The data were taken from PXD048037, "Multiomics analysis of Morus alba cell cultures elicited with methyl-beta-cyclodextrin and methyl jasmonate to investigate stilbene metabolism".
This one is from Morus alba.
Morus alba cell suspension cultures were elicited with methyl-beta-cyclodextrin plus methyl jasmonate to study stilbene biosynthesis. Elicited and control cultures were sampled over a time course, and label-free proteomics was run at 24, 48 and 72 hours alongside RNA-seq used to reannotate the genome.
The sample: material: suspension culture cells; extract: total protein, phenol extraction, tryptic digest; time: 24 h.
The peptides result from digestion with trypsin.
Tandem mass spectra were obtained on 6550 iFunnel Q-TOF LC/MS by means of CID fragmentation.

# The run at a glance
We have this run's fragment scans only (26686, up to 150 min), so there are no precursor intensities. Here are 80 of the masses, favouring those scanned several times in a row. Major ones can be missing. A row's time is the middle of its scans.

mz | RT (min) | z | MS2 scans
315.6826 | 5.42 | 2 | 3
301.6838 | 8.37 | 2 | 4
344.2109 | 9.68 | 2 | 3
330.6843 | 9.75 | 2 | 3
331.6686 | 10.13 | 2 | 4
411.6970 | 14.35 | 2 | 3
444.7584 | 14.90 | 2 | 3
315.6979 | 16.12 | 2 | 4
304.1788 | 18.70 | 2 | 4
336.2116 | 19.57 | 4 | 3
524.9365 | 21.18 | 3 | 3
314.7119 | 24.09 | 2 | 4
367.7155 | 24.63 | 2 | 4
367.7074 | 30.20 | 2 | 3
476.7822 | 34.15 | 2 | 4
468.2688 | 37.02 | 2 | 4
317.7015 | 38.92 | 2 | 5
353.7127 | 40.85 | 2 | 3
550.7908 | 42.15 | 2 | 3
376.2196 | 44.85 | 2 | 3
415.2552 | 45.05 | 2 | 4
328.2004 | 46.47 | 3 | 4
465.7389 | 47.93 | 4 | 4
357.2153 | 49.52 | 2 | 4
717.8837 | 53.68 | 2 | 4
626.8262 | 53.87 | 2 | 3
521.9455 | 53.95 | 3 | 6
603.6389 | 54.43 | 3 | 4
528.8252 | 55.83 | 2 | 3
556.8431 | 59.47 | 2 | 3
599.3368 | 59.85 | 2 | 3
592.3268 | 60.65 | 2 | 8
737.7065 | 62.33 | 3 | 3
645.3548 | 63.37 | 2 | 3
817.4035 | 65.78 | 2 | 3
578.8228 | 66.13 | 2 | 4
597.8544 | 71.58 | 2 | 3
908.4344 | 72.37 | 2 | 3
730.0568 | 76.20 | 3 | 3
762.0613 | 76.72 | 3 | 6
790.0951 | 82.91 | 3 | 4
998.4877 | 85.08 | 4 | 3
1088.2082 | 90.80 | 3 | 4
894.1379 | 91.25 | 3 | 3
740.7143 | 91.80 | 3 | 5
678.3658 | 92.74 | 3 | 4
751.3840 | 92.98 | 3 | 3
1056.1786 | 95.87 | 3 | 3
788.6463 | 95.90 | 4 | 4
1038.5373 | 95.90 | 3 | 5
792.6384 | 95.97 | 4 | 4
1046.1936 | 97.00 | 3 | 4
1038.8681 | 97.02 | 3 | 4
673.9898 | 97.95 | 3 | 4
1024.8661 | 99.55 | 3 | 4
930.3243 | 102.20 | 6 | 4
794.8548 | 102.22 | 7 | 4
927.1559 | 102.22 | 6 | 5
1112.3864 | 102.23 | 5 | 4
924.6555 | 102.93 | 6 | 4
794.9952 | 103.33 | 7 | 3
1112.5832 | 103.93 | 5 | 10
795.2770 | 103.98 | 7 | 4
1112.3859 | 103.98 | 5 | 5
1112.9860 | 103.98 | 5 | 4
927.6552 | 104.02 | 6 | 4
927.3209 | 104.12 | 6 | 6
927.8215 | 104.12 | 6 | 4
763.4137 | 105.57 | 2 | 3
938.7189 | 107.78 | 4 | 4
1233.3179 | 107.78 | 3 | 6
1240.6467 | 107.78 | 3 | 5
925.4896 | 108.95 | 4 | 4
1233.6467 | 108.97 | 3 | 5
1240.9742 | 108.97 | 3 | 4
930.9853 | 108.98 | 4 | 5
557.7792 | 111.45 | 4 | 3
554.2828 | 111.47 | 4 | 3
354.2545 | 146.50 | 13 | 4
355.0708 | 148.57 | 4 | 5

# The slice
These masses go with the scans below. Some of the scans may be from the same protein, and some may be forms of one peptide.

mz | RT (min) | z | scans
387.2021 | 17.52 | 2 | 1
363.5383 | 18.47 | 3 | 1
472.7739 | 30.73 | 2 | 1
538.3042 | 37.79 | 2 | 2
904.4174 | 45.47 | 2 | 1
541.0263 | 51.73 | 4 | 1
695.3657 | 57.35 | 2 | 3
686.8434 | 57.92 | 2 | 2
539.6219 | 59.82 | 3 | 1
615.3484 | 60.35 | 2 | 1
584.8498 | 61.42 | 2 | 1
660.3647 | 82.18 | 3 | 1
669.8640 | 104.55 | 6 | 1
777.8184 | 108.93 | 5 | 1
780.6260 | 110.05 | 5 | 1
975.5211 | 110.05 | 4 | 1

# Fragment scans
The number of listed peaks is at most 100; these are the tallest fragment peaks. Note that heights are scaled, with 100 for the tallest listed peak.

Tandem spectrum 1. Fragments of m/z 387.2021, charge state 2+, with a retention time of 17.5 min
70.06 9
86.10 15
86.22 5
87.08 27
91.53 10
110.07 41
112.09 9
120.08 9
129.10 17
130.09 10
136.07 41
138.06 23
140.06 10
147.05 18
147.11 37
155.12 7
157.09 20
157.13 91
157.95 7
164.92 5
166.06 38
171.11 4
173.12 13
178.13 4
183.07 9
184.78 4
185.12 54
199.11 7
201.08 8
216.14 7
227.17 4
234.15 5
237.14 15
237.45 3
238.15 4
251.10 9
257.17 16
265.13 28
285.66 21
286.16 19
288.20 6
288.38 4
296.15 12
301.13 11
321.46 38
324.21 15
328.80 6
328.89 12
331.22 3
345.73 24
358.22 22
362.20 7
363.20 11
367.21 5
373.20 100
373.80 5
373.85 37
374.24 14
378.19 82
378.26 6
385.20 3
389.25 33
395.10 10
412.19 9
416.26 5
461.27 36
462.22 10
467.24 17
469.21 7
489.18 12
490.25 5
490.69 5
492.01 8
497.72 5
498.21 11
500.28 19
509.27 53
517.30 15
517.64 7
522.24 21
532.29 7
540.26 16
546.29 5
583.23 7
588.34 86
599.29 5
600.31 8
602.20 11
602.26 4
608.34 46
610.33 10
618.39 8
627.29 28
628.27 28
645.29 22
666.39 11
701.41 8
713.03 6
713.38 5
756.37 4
Proposed sequence: (+27.99)-HVFGASK
Posterior probability: 80%
Peak labels: [(378.19, "precursor-H2O^2"), (509.27, "y5"), (608.34, "y6"), (110.07, "imm. H"), (166.06, "b1"), (147.11, "y1"), (265.13, "b2"), (627.29, "b6"), (522.24, "b5-H2O"), (129.10, "y1-H2O"), (540.26, "b5"), (237.14, "a2"), (130.09, "y1-NH3"), (120.08, "imm. F"), (412.19, "b3"), (216.14, "y2-H2O"), (362.20, "y4"), (469.21, "b4"), (234.15, "y2")]

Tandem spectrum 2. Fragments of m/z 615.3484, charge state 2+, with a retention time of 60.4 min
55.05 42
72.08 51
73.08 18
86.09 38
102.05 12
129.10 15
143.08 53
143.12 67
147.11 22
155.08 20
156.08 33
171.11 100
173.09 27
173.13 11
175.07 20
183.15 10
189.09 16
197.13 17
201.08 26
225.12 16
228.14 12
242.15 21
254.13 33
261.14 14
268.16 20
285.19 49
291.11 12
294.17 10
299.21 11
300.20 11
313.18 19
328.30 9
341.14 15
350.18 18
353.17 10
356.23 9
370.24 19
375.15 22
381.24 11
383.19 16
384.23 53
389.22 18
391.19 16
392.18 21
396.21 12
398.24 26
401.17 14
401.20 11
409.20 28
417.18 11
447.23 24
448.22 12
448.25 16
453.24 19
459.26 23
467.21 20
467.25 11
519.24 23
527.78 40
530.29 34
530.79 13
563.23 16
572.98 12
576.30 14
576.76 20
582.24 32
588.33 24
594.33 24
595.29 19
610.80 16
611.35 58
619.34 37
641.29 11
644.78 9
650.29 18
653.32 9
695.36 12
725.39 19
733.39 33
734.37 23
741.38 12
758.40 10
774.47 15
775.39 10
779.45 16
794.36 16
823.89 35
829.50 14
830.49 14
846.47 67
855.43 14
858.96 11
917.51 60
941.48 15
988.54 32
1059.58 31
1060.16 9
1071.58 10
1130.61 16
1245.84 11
Proposed sequence: VAAAALNPIDFK
Posterior probability: 99%
Peak labels: [(171.11, "b2"), (143.12, "a2"), (846.47, "y7"), (917.51, "y8"), (611.35, "b7"), (384.23, "b5"), (72.08, "imm. V"), (86.09, "imm. L/I"), (619.34, "y5"), (530.29, "y10^2"), (733.39, "y6"), (988.54, "y9"), (1059.58, "y10"), (409.20, "y3"), (594.33, "b7-NH3"), (459.26, "y8^2"), (392.18, "y3-NH3"), (242.15, "b3"), (313.18, "b4"), (1130.61, "y11"), (129.10, "y1-H2O"), (356.23, "a5")]

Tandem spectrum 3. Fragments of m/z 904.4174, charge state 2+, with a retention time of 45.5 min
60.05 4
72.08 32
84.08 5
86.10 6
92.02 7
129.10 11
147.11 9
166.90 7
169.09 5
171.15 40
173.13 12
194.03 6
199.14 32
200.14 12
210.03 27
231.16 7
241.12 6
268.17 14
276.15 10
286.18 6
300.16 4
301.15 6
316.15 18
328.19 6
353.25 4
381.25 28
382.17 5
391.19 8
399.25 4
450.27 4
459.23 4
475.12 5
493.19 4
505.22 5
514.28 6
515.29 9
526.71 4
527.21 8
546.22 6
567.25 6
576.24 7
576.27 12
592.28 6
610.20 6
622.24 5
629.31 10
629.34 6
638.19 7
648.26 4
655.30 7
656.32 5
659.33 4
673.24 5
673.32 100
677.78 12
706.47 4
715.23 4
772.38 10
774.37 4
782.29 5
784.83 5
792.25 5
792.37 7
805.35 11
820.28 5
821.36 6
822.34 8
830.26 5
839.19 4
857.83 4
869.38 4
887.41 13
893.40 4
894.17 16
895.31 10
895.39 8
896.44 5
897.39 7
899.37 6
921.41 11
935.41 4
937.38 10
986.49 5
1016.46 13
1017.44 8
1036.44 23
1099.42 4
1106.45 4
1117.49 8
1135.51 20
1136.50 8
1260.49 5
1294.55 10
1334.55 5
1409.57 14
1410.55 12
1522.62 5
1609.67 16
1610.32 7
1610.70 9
Proposed sequence: VVSIDDYEDVPANDEK
Posterior probability: 99%
Peak labels: [(673.32, "y6"), (171.15, "a2"), (199.14, "b2"), (72.08, "imm. V"), (381.25, "b4-H2O"), (1036.44, "b9"), (1135.51, "b10"), (1609.67, "y14"), (1409.57, "y12"), (268.17, "b3-H2O"), (1016.46, "y9"), (887.41, "y8"), (576.27, "y5"), (921.41, "b8"), (805.35, "y14^2"), (629.31, "b6"), (276.15, "y2"), (772.38, "y7"), (1294.55, "y11"), (147.11, "y1"), (391.19, "y3"), (1117.49, "b10-H2O"), (527.21, "PANDE internal"), (792.37, "b7"), (655.30, "y6-H2O"), (514.28, "b5"), (286.18, "b3"), (86.10, "imm. L/I"), (505.22, "y4"), (774.37, "b7-H2O"), (60.05, "imm. S")]

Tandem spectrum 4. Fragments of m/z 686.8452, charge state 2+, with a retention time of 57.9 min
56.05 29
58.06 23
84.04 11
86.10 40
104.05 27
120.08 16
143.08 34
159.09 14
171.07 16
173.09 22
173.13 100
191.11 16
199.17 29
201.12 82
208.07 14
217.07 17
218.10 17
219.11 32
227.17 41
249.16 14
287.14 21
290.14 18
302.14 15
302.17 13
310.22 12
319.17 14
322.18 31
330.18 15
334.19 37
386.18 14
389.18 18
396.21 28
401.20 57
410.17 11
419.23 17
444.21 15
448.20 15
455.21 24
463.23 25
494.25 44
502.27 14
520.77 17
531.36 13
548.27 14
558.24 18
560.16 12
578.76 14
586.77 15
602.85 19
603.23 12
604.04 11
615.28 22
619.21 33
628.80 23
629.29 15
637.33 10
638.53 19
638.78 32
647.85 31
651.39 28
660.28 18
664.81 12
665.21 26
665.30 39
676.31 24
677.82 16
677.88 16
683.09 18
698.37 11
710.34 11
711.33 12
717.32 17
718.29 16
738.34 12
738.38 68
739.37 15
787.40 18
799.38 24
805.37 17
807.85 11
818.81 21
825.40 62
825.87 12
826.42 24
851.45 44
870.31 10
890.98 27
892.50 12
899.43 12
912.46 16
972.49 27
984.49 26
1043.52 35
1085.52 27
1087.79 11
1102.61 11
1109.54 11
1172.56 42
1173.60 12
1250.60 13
Proposed sequence: TVEAFSYLETGR
Posterior probability: 90%
Peak labels: [(173.13, "a2"), (201.12, "b2"), (738.38, "y6"), (825.40, "y7"), (401.20, "b4"), (1172.56, "y10"), (86.10, "imm. L/I"), (1043.52, "y9"), (972.49, "y8"), (120.08, "imm. F"), (548.27, "b5"), (302.17, "a3")]

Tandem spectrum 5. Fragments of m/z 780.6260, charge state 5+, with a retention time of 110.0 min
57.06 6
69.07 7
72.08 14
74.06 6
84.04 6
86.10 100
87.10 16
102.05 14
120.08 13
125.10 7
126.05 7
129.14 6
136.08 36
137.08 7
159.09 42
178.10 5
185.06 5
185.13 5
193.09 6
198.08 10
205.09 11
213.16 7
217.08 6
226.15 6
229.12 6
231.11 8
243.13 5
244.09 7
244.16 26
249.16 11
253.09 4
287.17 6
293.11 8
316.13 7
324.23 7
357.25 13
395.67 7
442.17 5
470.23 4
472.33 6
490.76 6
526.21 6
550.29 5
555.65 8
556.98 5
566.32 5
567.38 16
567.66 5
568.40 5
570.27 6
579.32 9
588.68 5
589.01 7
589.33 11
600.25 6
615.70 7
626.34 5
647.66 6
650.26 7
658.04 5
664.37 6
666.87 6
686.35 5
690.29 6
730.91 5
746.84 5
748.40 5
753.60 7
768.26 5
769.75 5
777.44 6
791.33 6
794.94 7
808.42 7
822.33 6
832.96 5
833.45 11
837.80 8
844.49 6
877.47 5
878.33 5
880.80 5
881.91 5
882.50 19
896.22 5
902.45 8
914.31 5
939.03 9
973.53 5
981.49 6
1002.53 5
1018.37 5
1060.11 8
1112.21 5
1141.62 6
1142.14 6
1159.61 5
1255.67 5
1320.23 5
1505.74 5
Proposed sequence: no confident match

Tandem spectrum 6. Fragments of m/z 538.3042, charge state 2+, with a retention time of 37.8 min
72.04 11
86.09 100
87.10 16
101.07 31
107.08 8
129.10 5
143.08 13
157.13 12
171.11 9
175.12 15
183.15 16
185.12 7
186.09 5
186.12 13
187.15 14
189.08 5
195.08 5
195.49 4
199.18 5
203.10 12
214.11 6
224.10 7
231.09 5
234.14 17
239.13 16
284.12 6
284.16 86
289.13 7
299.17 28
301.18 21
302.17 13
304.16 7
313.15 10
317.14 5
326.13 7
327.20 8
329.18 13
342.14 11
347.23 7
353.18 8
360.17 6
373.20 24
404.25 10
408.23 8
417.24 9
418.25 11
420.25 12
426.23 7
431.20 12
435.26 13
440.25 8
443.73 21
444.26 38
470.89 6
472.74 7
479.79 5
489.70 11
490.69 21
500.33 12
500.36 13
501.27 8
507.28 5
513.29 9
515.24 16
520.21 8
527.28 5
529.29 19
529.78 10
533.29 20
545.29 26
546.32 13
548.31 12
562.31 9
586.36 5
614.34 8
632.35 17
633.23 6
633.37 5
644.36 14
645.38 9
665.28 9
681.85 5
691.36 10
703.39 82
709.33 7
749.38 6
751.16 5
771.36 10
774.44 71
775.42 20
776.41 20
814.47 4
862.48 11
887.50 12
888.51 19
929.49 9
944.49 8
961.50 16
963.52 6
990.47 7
Proposed sequence: STIAAVEGISK
Posterior probability: 99%
Peak labels: [(86.09, "imm. L/I"), (284.16, "b3-H2O"), (703.39, "y7"), (774.44, "y8"), (444.26, "y9^2"), (373.20, "b4"), (533.29, "y5"), (529.29, "precursor-H2O^2"), (234.14, "y2"), (632.35, "y6"), (435.26, "y9-H2O^2"), (302.17, "b3"), (887.50, "y9"), (529.78, "precursor-NH3^2"), (404.25, "y4"), (929.49, "b10"), (614.34, "y6-H2O"), (347.23, "y3"), (426.23, "b5-H2O"), (129.10, "y1-H2O"), (189.08, "b2")]

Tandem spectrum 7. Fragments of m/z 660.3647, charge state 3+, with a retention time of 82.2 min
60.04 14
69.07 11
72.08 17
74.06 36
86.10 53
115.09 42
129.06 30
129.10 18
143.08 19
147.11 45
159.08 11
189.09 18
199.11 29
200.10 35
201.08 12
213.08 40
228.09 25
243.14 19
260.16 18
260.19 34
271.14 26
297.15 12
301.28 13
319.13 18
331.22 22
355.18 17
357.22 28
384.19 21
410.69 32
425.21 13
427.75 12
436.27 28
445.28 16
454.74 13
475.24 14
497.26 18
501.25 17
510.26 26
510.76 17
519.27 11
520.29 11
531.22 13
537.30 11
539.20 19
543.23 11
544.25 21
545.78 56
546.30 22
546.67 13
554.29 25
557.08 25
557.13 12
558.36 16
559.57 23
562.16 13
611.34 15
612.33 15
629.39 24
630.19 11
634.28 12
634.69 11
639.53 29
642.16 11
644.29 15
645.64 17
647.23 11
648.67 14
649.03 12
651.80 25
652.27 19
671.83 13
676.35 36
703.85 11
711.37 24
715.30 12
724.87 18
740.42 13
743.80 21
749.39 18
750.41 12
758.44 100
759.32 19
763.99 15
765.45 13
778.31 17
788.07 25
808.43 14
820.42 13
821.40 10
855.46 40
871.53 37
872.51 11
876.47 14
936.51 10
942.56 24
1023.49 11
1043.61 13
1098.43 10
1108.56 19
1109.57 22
Proposed sequence: AAGAPKPDVETAIEALNALK
Posterior probability: 99%
Peak labels: [(758.44, "y7"), (545.78, "b12-H2O^2"), (86.10, "imm. L/I"), (147.11, "y1"), (115.09, "a2"), (871.53, "y8"), (74.06, "y1^2"), (200.10, "b3"), (260.19, "y2"), (436.27, "y8^2"), (271.14, "b4"), (510.26, "b11-H2O^2"), (629.39, "y6"), (711.37, "b15^2"), (942.56, "y9"), (1109.57, "b12 iso1"), (143.08, "b2"), (243.14, "a4"), (1108.56, "b12"), (129.10, "y1-H2O"), (510.76, "b11-NH3^2"), (72.08, "imm. V"), (445.28, "y4"), (558.36, "y5"), (740.42, "y7-H2O"), (1043.61, "y10"), (427.75, "y8-NH3^2"), (519.27, "b11^2"), (537.30, "PKPDV internal")]

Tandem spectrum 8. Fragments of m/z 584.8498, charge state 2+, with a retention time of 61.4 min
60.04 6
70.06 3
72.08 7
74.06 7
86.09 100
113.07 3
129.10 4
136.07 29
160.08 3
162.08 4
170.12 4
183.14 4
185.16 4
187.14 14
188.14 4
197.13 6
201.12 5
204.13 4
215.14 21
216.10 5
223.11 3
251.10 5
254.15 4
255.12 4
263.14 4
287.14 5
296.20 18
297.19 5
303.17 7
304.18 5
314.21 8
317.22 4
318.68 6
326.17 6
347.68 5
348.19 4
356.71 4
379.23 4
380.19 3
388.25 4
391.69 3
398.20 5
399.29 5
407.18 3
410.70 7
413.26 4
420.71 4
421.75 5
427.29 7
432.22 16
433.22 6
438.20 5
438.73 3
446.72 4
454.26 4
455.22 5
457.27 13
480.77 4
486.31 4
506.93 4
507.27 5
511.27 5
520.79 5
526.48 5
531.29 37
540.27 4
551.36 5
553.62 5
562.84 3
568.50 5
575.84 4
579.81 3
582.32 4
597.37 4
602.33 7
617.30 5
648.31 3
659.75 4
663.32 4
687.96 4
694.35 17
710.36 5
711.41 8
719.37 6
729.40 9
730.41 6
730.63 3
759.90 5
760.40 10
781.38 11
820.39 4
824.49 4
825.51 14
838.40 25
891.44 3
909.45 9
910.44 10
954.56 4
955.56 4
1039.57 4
Proposed sequence: LTEPLNIALGK
Posterior probability: 90%
Peak labels: [(86.09, "imm. L/I"), (215.14, "b2"), (825.51, "y8"), (187.14, "a2"), (197.13, "b2-H2O"), (326.17, "b3-H2O"), (413.26, "y8^2"), (388.25, "y4"), (955.56, "y9 iso1"), (954.56, "y9"), (575.84, "precursor-H2O^2"), (317.22, "y3"), (129.10, "y1-H2O"), (70.06, "imm. P")]
Another precursor seems to contribute: ITVLGTSGLAGSYVEQR/3 at m/z 584.32, with y2 303.17, b3 314.21, b4 427.29, y4 531.29, y5 694.35, y6 781.38, y7 838.40

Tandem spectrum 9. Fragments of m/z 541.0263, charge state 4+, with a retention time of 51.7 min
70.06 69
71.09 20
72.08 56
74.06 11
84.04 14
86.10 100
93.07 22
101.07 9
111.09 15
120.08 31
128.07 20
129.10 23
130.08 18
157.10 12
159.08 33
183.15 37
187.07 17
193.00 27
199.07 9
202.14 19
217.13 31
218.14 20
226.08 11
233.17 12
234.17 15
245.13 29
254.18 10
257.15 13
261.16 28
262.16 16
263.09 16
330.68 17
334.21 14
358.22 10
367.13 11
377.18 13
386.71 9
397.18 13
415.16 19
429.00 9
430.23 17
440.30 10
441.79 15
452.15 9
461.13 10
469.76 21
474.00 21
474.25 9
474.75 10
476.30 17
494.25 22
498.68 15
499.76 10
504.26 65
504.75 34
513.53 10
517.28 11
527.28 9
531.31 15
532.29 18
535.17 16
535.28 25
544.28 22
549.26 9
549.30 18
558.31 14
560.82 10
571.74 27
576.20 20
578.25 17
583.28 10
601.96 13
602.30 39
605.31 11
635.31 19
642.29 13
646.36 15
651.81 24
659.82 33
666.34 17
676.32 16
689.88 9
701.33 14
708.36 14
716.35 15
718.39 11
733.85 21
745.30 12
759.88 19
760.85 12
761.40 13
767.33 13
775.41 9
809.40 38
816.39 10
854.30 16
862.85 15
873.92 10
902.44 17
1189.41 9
Proposed sequence: FPLGEVSLEEREDEEVKR
Posterior probability: 99%
Peak labels: [(86.10, "imm. L/I"), (70.06, "imm. P"), (72.08, "imm. V"), (809.40, "y13^2"), (659.82, "y10^2"), (120.08, "imm. F"), (217.13, "a2"), (245.13, "b2"), (544.28, "b5"), (759.88, "y12^2"), (330.68, "y5^2"), (902.44, "y15^2"), (716.35, "y11^2"), (84.04, "imm. E-H2O"), (601.96, "y15^3"), (358.22, "b3"), (873.92, "y14^2"), (775.41, "y6")]

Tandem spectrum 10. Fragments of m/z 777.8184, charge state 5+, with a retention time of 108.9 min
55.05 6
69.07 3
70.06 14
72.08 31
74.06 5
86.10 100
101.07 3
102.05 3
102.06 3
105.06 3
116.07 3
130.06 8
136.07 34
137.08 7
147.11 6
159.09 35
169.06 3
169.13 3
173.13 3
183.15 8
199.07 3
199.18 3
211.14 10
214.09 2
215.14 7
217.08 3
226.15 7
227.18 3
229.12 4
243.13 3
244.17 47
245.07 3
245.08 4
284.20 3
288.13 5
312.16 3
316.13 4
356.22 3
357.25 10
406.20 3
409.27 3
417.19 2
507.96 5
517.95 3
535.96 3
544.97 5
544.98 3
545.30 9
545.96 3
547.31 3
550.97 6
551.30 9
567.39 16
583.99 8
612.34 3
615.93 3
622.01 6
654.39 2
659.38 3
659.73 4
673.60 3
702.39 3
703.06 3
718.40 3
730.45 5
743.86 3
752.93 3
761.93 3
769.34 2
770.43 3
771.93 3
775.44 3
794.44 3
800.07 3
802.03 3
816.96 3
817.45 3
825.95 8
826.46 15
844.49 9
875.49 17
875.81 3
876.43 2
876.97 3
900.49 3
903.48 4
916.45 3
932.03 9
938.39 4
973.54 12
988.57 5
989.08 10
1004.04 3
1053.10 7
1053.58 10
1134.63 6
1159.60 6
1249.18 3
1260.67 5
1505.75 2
Proposed sequence: VPVLVHHDKPLAESQVILEYIDETWENYPILPK
Posterior probability: 99%
Peak labels: [(86.10, "imm. L/I"), (244.17, "y2"), (159.09, "imm. W"), (136.07, "imm. Y"), (72.08, "imm. V"), (875.49, "b16^2"), (567.39, "y5"), (826.46, "b15^2 iso1"), (70.06, "imm. P"), (973.54, "y8"), (357.25, "y3"), (844.49, "y7"), (551.30, "b15^3 iso1"), (932.03, "b17^2"), (583.99, "b16^3"), (825.95, "b15^2"), (226.15, "y2-H2O"), (1053.10, "b19^2"), (1134.63, "b20^2"), (147.11, "y1"), (1159.60, "y9"), (550.97, "b15^3"), (730.45, "y6"), (988.57, "b18^2"), (1260.67, "y10"), (229.12, "ID internal"), (245.08, "DE internal"), (316.13, "WE internal"), (102.06, "imm. E"), (199.07, "ES-H2O internal"), (199.18, "IL-CO internal"), (875.81, "b23^3"), (227.18, "IL internal"), (659.38, "b18^3"), (743.86, "y12-H2O^2"), (718.40, "b13^2"), (406.20, "LEY internal"), (409.27, "b4"), (217.08, "ES internal"), (817.45, "b15-NH3^2"), (702.39, "b19^3"), (284.20, "y5^2"), (761.93, "b14^2"), (356.22, "ILE internal"), (794.44, "b21^3"), (816.96, "b15-H2O^2")]

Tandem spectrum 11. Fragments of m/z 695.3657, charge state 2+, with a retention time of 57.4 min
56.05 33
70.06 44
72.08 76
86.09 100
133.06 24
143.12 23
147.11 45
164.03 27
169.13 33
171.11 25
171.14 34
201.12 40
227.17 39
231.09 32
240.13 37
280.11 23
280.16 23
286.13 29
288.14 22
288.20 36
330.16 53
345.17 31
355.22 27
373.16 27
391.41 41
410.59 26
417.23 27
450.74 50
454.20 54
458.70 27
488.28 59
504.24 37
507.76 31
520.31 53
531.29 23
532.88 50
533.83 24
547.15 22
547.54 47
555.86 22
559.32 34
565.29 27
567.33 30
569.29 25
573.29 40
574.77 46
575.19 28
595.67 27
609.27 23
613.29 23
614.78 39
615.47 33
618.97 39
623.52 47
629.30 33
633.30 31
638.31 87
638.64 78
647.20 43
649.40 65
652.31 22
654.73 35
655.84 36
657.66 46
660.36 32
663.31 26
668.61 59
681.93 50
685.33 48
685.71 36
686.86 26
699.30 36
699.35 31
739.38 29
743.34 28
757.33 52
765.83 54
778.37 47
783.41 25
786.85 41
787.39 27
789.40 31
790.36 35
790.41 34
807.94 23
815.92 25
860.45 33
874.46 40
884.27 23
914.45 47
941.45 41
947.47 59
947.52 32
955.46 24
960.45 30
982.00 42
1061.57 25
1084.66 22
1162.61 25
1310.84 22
Proposed sequence: DLTISAETAAELR
Posterior probability: 90%
Peak labels: [(86.09, "imm. L/I"), (947.47, "y9"), (488.28, "y4"), (330.16, "b3"), (201.12, "a2"), (288.20, "y2"), (559.32, "y5"), (860.45, "y8"), (660.36, "y6"), (789.40, "y7"), (417.23, "y3"), (686.86, "precursor-NH3^2"), (955.46, "b10-H2O")]

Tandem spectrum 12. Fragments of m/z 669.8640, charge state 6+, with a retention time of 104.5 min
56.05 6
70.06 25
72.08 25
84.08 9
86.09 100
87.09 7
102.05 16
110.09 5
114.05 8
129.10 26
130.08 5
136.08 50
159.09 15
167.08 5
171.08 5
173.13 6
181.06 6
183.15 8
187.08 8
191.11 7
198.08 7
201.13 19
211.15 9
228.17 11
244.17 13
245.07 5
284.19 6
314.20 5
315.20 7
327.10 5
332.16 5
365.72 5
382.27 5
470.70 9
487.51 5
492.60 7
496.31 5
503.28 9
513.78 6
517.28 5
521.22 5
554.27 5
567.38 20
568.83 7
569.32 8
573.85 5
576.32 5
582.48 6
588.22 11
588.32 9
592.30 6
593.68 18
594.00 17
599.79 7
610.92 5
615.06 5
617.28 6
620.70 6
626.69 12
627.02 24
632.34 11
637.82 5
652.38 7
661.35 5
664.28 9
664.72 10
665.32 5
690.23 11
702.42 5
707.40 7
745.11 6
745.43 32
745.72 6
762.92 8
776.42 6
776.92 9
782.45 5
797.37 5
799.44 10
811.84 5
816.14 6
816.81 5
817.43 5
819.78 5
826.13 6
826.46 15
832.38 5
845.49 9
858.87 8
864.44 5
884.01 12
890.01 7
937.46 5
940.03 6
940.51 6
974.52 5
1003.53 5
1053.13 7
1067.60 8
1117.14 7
Compared with scan 10, this peptide measures about 129.08 Da heavier. Recurring here: that scan's y2, y5 and y5^2.
Proposed sequence: KVPVLVHHDKPLAESQVILEYIDETWEN(+0.98)YPILPK
Posterior probability: 75%
Other contenders: KVPVLVHHDKPLAESQVILEYIDETWENYPILPK at M+1 5%
Peak labels (top candidate): [(86.09, "imm. L/I"), (136.08, "imm. Y"), (129.10, "y1-H2O"), (70.06, "imm. P"), (72.08, "imm. V"), (567.38, "y5"), (593.68, "b16^3"), (159.09, "imm. W"), (244.17, "y2"), (626.69, "b17^3"), (228.17, "b2"), (799.44, "b21^3"), (211.15, "b2-NH3"), (845.49, "y7"), (1117.14, "b20^2"), (890.01, "b16^2"), (568.83, "b10-NH3^2"), (284.19, "y5^2"), (745.11, "b20^3"), (782.45, "b14^2"), (974.52, "y8"), (365.72, "y6^2")]

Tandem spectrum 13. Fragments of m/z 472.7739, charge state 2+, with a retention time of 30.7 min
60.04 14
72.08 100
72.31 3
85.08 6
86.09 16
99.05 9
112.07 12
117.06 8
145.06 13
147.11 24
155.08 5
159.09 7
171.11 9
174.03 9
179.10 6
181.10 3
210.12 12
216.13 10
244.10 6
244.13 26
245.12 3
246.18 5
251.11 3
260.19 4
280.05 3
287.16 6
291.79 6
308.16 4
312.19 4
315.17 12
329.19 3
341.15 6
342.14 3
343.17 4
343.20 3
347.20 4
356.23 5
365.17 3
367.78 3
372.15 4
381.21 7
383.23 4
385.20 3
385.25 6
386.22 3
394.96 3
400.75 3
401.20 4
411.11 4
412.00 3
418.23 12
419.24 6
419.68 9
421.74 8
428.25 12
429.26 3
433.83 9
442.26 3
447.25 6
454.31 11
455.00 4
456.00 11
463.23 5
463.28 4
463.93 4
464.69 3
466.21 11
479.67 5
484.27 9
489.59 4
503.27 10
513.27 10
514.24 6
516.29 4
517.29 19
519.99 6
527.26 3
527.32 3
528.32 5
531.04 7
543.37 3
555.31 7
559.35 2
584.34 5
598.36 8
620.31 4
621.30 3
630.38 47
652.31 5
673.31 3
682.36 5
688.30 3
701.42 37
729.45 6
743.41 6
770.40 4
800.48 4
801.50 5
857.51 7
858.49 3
Proposed sequence: SGVALVAAEK
Posterior probability: 99%
Peak labels: [(72.08, "imm. V"), (630.38, "y6"), (701.42, "y7"), (244.13, "b3"), (147.11, "y1"), (517.29, "y5"), (86.09, "imm. L/I"), (60.04, "a1"), (428.25, "b5"), (418.23, "y4"), (315.17, "b4"), (216.13, "a3"), (171.11, "VA internal"), (598.36, "b7"), (857.51, "y9"), (800.48, "y8"), (401.20, "y4-NH3"), (347.20, "y3"), (527.32, "b6"), (329.19, "y3-H2O"), (400.75, "y8^2"), (429.26, "y9^2")]

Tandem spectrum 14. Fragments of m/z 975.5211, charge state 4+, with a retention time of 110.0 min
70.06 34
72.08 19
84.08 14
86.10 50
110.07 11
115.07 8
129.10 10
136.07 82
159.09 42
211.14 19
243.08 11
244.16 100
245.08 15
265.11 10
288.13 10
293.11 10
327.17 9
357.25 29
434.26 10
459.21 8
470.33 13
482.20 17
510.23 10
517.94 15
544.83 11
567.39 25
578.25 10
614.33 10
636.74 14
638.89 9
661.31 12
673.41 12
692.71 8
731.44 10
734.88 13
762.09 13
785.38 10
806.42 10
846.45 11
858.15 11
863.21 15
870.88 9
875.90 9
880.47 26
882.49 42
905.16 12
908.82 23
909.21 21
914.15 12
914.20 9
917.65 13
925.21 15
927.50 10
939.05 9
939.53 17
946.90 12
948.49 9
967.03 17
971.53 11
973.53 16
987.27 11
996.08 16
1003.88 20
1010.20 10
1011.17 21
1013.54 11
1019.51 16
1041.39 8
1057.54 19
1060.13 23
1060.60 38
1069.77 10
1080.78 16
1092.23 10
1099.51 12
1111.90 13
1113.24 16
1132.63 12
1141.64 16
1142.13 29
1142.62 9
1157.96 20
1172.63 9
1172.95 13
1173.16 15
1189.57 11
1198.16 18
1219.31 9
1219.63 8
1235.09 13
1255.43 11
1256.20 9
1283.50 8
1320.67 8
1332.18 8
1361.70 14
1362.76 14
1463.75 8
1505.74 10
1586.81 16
Proposed sequence: no confident match

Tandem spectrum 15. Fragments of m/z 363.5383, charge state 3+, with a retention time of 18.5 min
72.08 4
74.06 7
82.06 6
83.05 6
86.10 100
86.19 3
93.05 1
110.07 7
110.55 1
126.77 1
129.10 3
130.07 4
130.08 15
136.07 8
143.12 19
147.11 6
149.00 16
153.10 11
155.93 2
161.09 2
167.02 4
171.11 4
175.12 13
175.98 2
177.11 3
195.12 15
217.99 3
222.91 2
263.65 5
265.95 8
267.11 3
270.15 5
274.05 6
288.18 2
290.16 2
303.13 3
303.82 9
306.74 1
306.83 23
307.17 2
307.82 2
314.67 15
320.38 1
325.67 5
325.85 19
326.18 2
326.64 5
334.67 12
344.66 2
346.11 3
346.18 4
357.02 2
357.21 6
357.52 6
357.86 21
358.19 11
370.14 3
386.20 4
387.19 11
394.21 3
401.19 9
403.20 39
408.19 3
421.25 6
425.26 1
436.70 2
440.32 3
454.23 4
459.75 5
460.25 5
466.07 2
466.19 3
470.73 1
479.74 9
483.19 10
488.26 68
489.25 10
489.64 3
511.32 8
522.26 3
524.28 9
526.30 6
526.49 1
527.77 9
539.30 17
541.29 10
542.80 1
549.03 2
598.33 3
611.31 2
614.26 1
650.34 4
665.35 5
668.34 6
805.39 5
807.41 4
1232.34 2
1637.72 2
Proposed sequence: LGIHENHLR
Posterior probability: 99%
Peak labels: [(86.10, "imm. L/I"), (488.26, "y8^2"), (403.20, "y6^2"), (357.86, "precursor-NH3^3"), (143.12, "a2"), (539.30, "y4"), (175.12, "y1"), (334.67, "y5^2"), (401.19, "b7^2"), (479.74, "y8-NH3^2"), (110.07, "imm. H"), (668.34, "y5"), (421.25, "b4"), (325.67, "y5-H2O^2"), (270.15, "y4^2"), (805.39, "y6"), (459.75, "y7^2"), (650.34, "y5-H2O"), (267.11, "HE internal"), (425.26, "y3")]

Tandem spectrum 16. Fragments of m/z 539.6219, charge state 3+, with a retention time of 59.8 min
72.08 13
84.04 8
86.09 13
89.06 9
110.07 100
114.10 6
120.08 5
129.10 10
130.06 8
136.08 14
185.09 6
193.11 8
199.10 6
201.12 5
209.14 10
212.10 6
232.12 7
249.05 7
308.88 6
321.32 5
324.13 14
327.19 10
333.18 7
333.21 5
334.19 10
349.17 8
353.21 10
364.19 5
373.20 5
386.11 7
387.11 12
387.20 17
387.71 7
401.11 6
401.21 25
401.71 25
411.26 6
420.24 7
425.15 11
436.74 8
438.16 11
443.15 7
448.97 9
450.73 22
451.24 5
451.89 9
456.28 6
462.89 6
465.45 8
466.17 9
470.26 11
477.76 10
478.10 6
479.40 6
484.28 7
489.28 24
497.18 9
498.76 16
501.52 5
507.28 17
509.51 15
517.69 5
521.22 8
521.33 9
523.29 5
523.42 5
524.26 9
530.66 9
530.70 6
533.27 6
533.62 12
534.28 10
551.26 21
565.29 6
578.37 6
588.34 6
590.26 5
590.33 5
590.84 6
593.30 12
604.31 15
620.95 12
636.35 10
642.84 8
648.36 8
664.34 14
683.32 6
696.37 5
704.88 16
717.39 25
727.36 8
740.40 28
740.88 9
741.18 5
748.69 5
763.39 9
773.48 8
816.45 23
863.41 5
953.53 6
Proposed sequence: HADNLLHVLDGVSAR
Posterior probability: 99%
Peak labels: [(110.07, "imm. H"), (740.40, "y14^2"), (401.71, "b7^2 iso1"), (717.39, "y7"), (401.21, "b7^2"), (489.28, "y5"), (816.45, "y8"), (450.73, "b8^2"), (551.26, "b5"), (507.28, "b9^2"), (498.76, "b9-NH3^2"), (704.88, "y13^2"), (604.31, "y6"), (324.13, "b3"), (664.34, "b6"), (72.08, "imm. V"), (86.09, "imm. L/I"), (533.62, "precursor-H2O^3"), (593.30, "b11^2"), (636.35, "a6"), (642.84, "b12^2"), (953.53, "y9"), (696.37, "y13-NH3^2")]

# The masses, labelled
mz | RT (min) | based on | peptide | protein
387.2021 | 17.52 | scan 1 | (+27.99)-HVFGASK (uncertain) | Quinone oxidoreductase-like protein (W9SPT9), if the peptide is right
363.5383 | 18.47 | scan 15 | LGIHENHLR | glycine--tRNA ligase (W9RM55)
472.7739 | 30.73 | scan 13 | SGVALVAAEK | glycine--tRNA ligase (W9RM55)
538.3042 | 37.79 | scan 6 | STIAAVEGISK | Cysteine proteinase RD21a (W9RJD1)
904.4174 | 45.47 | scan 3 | VVSIDDYEDVPANDEK | Cysteine proteinase RD21a (W9RJD1)
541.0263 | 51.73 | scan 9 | FPLGEVSLEEREDEEVKR | Outer envelope pore protein 37 (W9RFB9)
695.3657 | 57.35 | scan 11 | DLTISAETAAELR | glycine--tRNA ligase (W9RM55)
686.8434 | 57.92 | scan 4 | TVEAFSYLETGR | Quinone oxidoreductase-like protein (W9SPT9)
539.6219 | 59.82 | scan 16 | HADNLLHVLDGVSAR | DUF1421 domain-containing protein (W9S8S3)
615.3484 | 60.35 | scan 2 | VAAAALNPIDFK | Quinone oxidoreductase-like protein (W9SPT9)
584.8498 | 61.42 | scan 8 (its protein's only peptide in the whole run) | LTEPLNIALGK | Nudix hydrolase 3 (W9RW18) (rests on one peptide)
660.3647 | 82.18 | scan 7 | AAGAPKPDVETAIEALNALK | glycine--tRNA ligase (W9RM55)
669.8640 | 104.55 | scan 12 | KVPVLVHHDKPLAESQVILEYIDETWEN(+0.98)YPILPK (uncertain) | glutathione transferase (W9RGX0), if the peptide is right
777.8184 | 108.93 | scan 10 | VPVLVHHDKPLAESQVILEYIDETWENYPILPK | glutathione transferase (W9RGX0)
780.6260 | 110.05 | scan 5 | unknown | -
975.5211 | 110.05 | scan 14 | unknown | -

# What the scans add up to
- Scans 2 and 4: 2 peptides of Quinone oxidoreductase-like protein (L484_020498, W9SPT9, Morus notabilis). These scans cover residues 43-54 and 296-307 of its 318 residues. Scan 1 may belong here too.
- Scans 3 and 6: 2 peptides of Cysteine proteinase RD21a (L484_008884, W9RJD1, Morus notabilis). These scans cover residues 162-172 and 239-254 of its 463 residues.
- Scans 7, 11, 13 and 15: 4 peptides of glycine--tRNA ligase (L484_013137, W9RM55, Morus notabilis). These scans cover residues 31-50, 187-199, 379-387 and 435-444 of its 693 residues.